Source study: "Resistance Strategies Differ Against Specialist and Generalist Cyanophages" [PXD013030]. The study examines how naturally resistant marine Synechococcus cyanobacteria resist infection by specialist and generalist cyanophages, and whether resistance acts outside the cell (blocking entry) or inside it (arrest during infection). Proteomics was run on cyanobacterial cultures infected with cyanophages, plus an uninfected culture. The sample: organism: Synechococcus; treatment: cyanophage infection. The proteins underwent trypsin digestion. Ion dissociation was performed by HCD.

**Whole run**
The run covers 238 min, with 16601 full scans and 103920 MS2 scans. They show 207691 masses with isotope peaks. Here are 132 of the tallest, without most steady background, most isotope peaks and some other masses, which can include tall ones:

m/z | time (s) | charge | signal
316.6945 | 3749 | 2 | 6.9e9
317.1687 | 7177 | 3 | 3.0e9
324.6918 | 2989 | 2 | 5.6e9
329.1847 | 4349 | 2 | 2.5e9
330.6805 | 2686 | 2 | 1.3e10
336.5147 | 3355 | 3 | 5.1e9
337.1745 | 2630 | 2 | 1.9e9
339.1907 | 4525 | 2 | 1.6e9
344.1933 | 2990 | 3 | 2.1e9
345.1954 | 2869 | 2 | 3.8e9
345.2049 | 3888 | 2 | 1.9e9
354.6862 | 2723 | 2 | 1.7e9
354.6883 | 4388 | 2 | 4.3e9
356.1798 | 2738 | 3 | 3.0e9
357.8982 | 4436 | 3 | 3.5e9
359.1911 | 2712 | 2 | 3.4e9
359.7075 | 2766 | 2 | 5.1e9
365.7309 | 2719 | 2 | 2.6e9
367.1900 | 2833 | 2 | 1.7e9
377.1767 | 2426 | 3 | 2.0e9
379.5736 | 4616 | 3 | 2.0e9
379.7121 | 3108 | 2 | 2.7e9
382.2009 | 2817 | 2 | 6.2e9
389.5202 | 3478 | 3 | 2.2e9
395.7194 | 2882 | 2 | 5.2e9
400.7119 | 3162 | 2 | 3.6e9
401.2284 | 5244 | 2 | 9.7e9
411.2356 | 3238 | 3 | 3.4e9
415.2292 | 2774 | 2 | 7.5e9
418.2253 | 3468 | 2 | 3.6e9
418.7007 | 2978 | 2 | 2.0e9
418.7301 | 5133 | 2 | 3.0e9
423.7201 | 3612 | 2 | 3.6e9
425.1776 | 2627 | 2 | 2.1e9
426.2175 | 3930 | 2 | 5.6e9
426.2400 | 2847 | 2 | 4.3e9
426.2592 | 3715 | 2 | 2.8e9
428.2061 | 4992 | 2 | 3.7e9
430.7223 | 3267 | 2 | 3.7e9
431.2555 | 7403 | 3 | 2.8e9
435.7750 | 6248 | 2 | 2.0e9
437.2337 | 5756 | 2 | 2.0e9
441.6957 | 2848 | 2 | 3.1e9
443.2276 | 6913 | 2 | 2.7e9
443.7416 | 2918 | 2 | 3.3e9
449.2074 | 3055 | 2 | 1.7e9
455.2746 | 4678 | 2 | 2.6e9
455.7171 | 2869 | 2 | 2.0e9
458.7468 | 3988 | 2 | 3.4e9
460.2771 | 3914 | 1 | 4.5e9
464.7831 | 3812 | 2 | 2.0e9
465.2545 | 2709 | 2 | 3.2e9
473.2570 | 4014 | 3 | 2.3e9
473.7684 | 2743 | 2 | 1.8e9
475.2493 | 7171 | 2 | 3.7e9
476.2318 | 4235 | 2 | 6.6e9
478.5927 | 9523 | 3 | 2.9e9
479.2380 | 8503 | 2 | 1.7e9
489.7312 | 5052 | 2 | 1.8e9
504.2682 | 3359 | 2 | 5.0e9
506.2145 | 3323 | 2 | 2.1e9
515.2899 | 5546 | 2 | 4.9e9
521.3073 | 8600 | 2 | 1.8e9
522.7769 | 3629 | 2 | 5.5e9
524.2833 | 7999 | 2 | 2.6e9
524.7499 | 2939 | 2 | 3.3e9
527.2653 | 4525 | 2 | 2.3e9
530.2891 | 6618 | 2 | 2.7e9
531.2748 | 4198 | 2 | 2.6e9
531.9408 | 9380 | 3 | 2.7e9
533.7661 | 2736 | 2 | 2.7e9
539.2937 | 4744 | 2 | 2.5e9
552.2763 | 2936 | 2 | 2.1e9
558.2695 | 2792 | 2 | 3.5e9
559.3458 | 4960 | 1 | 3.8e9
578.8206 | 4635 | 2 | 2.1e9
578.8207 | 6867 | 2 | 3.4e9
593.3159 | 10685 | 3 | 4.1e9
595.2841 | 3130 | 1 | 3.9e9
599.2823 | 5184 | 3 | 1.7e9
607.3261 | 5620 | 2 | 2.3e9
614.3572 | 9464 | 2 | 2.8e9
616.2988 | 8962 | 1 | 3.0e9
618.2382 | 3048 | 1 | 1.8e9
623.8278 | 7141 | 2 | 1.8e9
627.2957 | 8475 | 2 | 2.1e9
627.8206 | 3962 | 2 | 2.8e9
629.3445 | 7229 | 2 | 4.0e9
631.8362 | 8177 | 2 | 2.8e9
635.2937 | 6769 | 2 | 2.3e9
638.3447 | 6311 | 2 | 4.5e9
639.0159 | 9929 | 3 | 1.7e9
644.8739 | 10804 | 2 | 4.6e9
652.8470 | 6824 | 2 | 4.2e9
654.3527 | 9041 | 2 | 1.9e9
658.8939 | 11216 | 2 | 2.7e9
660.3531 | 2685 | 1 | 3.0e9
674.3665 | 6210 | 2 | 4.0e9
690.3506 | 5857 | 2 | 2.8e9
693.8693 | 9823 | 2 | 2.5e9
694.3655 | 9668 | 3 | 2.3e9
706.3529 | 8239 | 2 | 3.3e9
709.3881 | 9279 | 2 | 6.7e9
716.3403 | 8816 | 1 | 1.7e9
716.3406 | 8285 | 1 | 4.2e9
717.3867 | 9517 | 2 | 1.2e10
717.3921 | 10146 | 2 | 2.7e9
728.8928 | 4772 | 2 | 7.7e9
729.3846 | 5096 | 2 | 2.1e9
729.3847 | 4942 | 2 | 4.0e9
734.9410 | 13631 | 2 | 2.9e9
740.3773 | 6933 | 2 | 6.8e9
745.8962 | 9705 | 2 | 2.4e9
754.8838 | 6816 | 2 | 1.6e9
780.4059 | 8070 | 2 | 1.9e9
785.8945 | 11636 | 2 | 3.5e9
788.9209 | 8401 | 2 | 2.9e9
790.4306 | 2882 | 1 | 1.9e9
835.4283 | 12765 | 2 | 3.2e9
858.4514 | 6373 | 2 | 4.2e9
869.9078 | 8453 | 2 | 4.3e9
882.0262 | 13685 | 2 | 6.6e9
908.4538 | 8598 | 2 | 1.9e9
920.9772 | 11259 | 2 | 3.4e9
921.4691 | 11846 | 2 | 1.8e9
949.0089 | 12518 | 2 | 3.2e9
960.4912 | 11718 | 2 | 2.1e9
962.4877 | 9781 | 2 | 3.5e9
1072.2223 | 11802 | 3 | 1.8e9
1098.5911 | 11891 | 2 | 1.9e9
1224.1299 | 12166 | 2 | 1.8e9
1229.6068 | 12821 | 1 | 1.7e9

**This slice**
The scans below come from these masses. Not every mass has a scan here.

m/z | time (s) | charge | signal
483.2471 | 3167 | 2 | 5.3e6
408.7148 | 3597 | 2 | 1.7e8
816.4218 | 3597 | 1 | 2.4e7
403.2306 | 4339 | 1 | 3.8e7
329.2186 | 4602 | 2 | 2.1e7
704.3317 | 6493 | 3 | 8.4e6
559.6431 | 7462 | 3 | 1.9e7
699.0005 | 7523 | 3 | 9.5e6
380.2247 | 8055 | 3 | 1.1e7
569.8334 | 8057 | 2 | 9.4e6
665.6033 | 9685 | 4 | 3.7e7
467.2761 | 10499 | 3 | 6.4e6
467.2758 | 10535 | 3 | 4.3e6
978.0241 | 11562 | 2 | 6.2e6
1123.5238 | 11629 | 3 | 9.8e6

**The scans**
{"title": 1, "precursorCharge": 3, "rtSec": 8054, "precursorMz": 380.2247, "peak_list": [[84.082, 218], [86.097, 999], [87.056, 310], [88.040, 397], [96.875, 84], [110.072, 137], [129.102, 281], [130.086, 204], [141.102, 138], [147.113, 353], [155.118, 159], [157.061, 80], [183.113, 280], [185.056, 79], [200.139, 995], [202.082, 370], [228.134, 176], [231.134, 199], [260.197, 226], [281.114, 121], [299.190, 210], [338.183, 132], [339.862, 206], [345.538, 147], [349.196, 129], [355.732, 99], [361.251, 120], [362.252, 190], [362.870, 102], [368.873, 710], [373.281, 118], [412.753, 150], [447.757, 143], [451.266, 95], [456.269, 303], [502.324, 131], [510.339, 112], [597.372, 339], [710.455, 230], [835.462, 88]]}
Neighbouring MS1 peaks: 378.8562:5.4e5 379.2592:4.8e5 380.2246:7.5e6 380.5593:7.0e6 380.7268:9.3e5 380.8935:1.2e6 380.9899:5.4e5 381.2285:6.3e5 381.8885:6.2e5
Best candidate: NLSNLSHLLK
Estimated confidence: firm, 99%
Annotated peaks: 84.082 immonium K-NH3 | 86.097 immonium L/I | 87.056 a1 | 110.072 immonium H | 129.102 y1-H2O | 130.086 y1-NH3 | 147.113 y1 | 200.139 a2 | 202.082 SN internal | 228.134 b2 | 260.197 y2 | 299.190 y5++ | 338.183 LSH internal | 355.732 y6++ | 373.281 y3 | 412.753 y7++ | 447.757 y8-NH3++ | 451.266 LSHL internal | 456.269 y8++ | 510.339 y4 | 597.372 y5 | 710.455 y6

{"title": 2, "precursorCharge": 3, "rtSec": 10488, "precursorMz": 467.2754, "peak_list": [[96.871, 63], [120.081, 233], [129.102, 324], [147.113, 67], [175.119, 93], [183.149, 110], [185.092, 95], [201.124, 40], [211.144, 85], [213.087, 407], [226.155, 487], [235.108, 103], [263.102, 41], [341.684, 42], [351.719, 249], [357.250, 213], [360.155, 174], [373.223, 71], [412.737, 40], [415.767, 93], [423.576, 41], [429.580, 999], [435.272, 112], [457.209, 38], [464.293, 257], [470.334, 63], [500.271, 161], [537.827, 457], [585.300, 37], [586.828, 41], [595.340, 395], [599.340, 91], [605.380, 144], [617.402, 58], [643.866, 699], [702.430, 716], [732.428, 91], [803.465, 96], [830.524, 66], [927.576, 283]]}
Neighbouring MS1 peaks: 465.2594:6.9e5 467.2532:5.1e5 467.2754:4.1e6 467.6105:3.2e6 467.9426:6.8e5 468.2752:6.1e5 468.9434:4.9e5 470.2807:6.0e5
Best candidate: IPDFPKPGILFR
Estimated confidence: firm, 99%
Annotated peaks: 120.081 immonium F | 175.119 y1 | 183.149 a2 | 185.092 PD-CO internal | 211.144 b2 | 213.087 PD internal | 226.155 PK internal | 235.108 DF-CO internal | 263.102 DF internal | 351.719 y6++ | 360.155 PDF internal | 373.223 FPK internal | 415.767 y7++ | 429.580 y11+++ | 435.272 y3 | 457.209 PDFP internal | 464.293 y8++ | 537.827 y9++ | 585.300 PDFPK internal | 586.828 y10-NH3++ | 595.340 y10++ | 605.380 y5 | 643.866 y11++ | 702.430 y6 | 830.524 y7 | 927.576 y8

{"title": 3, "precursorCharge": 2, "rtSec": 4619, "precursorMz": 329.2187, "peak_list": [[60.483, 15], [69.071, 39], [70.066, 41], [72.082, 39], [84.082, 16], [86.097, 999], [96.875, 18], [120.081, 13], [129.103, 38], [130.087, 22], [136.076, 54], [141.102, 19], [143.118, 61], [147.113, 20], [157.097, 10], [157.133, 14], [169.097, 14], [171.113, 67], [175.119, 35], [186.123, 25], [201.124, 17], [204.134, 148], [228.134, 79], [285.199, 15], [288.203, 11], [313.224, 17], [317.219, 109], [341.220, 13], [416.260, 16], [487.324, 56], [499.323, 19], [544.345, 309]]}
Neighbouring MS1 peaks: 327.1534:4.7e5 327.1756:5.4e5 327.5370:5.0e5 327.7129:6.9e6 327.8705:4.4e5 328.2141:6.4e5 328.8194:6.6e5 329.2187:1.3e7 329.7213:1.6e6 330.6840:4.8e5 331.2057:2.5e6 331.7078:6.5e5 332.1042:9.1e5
Best candidate: LGGLLGK
Estimated confidence: firm, 99%
Annotated peaks: 84.082 immonium K-NH3 | 86.097 immonium L/I | 129.103 y1-H2O | 130.087 y1-NH3 | 143.118 a2 | 147.113 y1 | 171.113 b2 | 186.123 y2-H2O | 204.134 y2 | 228.134 b3 | 313.224 a4 | 317.219 y3 | 341.220 b4 | 487.324 y5 | 544.345 y6

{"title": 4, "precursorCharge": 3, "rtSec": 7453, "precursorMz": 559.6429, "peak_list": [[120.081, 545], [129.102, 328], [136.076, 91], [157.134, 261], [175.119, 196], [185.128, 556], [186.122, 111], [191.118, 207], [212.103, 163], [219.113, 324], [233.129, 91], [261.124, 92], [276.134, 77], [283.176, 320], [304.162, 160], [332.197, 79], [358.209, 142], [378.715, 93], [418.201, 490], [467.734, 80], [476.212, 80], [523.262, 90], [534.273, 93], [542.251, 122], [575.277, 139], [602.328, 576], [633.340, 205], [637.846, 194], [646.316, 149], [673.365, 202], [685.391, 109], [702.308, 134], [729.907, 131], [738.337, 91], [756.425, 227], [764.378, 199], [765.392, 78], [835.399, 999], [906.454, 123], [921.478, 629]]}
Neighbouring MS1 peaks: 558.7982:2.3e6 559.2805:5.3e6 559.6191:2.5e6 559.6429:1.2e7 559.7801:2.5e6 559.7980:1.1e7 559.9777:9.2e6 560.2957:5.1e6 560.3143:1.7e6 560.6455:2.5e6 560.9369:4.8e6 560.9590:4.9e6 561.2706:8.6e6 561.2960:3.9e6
Best candidate: FAIAAPGKPSTIYANR
Estimated confidence: good, 90%
Annotated peaks: 120.081 immonium F | 136.076 immonium Y | 175.119 y1 | 191.118 a2 | 219.113 b2 | 283.176 PGK internal | 332.197 b3 | 523.262 y4 | 602.328 y11++ | 637.846 y12++ | 673.365 y13++ | 729.907 y14++ | 756.425 y15-H2O++ | 921.478 y8
Probable second peptide in the scan: NPAAMVEVMR [z=2] - 212.103 b2 | 534.273 y4 | 633.340 y5 | 764.378 y6 | 906.454 y8

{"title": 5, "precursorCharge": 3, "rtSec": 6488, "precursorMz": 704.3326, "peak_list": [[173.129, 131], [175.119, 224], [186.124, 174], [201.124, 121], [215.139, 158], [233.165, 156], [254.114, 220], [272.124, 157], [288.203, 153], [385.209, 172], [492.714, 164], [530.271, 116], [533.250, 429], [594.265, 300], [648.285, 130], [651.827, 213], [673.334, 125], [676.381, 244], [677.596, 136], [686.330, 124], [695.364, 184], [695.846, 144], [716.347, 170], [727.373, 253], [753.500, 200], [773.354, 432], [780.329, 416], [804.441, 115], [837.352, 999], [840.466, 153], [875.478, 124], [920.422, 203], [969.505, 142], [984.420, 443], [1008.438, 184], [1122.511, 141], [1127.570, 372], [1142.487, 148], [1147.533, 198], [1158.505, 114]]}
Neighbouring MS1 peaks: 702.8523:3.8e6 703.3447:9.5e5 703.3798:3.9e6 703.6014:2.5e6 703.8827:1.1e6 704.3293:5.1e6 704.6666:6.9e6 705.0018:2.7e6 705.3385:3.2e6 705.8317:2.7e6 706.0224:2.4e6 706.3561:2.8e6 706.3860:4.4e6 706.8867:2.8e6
Best candidate: KPSTQANLESAFGGESM(ox)ANR
Estimated confidence: good, 90%
Annotated peaks: 175.119 y1 | 492.714 y9++ | 530.271 y5-CH4SO | 594.265 y5 | 686.330 b14-NH3++ | 727.373 b7 | 773.354 y8-CH4SO | 780.329 y7 | 837.352 y8 | 920.422 y9-CH4SO | 969.505 b9 | 984.420 y9 | 1127.570 b11 | 1142.487 y11

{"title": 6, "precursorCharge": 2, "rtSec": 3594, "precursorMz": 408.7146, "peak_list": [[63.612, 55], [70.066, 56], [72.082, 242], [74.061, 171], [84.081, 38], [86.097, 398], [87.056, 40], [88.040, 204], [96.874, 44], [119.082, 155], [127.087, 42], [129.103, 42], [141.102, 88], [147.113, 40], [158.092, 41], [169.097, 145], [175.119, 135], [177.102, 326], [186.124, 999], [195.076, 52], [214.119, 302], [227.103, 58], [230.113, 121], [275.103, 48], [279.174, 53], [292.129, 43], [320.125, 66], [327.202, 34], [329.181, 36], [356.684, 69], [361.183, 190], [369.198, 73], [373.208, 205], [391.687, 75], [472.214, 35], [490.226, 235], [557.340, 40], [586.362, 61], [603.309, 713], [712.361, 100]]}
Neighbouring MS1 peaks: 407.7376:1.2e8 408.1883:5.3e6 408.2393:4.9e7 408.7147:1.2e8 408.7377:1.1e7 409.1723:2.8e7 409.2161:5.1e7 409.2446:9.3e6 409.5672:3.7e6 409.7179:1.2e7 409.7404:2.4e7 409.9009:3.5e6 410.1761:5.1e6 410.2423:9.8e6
Best candidate: NVLEGER
Estimated confidence: good, 95%
Annotated peaks: 72.082 immonium V | 86.097 immonium L/I | 87.056 a1 | 158.092 y1-NH3 | 175.119 y1 | 186.124 a2 | 214.119 b2 | 327.202 b3 | 361.183 y3 | 472.214 y4-H2O | 490.226 y4 | 603.309 y5

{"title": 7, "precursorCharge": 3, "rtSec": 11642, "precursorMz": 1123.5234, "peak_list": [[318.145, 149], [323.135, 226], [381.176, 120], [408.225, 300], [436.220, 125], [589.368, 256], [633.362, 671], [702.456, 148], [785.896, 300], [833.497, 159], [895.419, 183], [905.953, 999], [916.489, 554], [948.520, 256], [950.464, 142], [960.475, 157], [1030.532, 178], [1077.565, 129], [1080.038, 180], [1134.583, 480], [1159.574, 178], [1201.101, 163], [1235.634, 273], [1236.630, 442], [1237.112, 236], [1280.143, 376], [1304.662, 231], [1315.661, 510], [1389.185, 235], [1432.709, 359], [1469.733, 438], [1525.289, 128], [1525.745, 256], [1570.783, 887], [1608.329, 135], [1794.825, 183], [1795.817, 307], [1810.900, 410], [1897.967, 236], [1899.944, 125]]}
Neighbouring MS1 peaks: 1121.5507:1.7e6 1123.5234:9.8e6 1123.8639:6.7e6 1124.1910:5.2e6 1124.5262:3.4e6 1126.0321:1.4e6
Best candidate: DGM(ox)GGASFASAELSADSLDDRPAVQVGDPFLEK
Estimated confidence: good, 90%
Annotated peaks: 633.362 y5 | 1080.038 y20++ | 1201.101 y22++ | 1236.630 y23++ | 1280.143 y24++ | 1315.661 y25++ | 1389.185 y26++ | 1432.709 y27++

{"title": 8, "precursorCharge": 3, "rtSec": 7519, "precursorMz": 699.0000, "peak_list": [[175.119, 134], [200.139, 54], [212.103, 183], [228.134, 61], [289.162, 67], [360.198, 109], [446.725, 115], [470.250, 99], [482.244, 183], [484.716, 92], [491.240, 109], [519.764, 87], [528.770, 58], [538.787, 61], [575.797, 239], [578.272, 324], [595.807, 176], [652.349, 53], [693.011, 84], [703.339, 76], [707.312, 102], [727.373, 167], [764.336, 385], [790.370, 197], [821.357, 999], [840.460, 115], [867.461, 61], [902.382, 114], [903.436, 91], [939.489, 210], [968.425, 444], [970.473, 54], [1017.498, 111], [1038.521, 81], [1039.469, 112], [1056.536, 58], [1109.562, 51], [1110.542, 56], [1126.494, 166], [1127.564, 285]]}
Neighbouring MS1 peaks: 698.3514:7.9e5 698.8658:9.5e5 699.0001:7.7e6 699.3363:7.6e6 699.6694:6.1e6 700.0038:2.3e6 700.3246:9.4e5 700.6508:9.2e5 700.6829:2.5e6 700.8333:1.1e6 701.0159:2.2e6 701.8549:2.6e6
Relative to scan 5, the neutral mass is about 16.00 Da lighter. Recurring here: scan 5's b7, b11 and y1. Shifted by that mass, divided by the ion's charge: that scan's y5 to 578.272, y7 to 764.336, y8 to 821.357, y9 to 968.425, y9++ to 484.716.
Best candidate: KPSTQANLESAFGGESMANR
Estimated confidence: firm, 99%
Annotated peaks: 175.119 y1 | 200.139 NL-CO internal | 228.134 NL internal | 289.162 y2 | 360.198 y3 | 484.716 y9++ | 491.240 y4 | 519.764 b10-H2O++ | 528.770 b10++ | 578.272 y5 | 707.312 y6 | 727.373 b7 | 764.336 y7 | 821.357 y8 | 840.460 b8 | 968.425 y9 | 1038.521 b10-H2O | 1039.469 y10 | 1056.536 b10 | 1109.562 b11-H2O | 1110.542 b11-NH3 | 1126.494 y11 | 1127.564 b11

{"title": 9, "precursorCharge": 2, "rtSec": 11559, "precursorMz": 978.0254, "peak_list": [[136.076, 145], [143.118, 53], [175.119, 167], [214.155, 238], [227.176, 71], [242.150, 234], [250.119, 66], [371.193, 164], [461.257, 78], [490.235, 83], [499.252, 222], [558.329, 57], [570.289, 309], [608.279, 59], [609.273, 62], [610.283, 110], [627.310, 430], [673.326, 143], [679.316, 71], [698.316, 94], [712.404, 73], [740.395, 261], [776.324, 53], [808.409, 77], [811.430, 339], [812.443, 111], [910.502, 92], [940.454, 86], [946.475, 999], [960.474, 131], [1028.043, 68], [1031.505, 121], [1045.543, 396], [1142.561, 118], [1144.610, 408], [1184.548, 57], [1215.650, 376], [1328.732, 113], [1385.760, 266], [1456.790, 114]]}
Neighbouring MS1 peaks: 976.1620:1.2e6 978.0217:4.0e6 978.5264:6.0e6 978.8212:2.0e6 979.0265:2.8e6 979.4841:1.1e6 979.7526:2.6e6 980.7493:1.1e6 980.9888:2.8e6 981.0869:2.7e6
Best candidate: (cam)-ALEQAGLAVVPGLAFGNDR
Estimated confidence: fair, 75%
Other contenders: something else [speculative, 25%]
Annotated peaks: 175.119 y1 | 214.155 a2 | 242.150 b2 | 371.193 b3 | 499.252 b4 | 570.289 b5 | 608.279 y5 | 610.283 b6-NH3 | 627.310 b6 | 679.316 y6 | 712.404 a7 | 740.395 b7 | 811.430 b8 | 910.502 b9 | 946.475 y9 | 1045.543 y10 | 1144.610 y11 | 1215.650 y12 | 1328.732 y13 | 1385.760 y14 | 1456.790 y15

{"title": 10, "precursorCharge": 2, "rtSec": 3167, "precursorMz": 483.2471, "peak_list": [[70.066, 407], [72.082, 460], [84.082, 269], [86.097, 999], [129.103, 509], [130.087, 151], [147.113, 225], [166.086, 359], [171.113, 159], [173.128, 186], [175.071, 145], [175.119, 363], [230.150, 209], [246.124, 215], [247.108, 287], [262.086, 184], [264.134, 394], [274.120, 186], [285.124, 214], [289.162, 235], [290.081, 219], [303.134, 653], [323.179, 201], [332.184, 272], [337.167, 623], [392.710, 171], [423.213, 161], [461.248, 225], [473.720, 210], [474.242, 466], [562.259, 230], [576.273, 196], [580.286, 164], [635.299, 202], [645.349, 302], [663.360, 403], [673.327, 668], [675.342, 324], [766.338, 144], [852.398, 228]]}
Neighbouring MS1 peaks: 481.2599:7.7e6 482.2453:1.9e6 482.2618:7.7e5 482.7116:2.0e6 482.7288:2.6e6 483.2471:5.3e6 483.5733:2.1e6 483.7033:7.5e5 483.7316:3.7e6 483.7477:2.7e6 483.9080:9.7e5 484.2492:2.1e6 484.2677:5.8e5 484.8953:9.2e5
Best candidate: LGGSAYQNR
Estimated confidence: good, 90%
Annotated peaks: 86.097 immonium L/I | 171.113 b2 | 175.119 y1 | 289.162 y2 | 474.242 p-H2O++ | 580.286 y4 | 852.398 y8

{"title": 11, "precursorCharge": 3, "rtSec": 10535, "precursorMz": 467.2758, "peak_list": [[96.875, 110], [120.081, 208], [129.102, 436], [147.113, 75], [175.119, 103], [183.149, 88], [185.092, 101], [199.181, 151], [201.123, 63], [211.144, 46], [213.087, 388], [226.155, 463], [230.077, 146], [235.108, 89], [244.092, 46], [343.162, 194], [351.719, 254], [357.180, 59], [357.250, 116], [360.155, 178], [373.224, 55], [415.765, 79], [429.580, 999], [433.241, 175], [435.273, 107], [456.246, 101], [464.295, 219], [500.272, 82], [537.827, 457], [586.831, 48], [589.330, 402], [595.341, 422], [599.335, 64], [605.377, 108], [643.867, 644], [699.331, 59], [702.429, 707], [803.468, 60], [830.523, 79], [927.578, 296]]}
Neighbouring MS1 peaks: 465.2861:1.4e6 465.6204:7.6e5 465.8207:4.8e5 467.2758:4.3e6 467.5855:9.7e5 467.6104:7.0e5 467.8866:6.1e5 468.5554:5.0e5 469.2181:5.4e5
Same precursor as scan 2. Shared peaks include that scan's y7, y7++, y8, y8++, y9++, y10++, y11++ and y11+++.
Best candidate: IPDFPKPGILFR
Estimated confidence: firm, 99%
Annotated peaks: 120.081 immonium F | 175.119 y1 | 183.149 a2 | 185.092 PD-CO internal | 211.144 b2 | 213.087 PD internal | 226.155 PK internal | 351.719 y6++ | 360.155 PDF internal | 373.224 FPK internal | 415.765 y7++ | 429.580 y11+++ | 435.273 y3 | 464.295 y8++ | 537.827 y9++ | 586.831 y10-NH3++ | 595.341 y10++ | 605.377 y5 | 643.867 y11++ | 702.429 y6 | 830.523 y7 | 927.578 y8

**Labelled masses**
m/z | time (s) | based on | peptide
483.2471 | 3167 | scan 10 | LGGSAYQNR
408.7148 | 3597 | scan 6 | NVLEGER
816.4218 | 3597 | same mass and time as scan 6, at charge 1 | NVLEGER
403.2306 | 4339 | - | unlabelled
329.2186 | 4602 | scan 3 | LGGLLGK
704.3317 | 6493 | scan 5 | KPSTQANLESAFGGESM(ox)ANR
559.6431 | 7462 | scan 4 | FAIAAPGKPSTIYANR
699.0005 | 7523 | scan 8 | KPSTQANLESAFGGESMANR
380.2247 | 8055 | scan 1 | NLSNLSHLLK
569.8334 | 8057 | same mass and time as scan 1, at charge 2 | NLSNLSHLLK
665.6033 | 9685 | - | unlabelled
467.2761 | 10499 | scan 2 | IPDFPKPGILFR
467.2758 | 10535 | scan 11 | IPDFPKPGILFR
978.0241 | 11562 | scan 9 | (cam)-ALEQAGLAVVPGLAFGNDR (uncertain)
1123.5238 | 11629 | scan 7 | DGM(ox)GGASFASAELSADSLDDRPAVQVGDPFLEK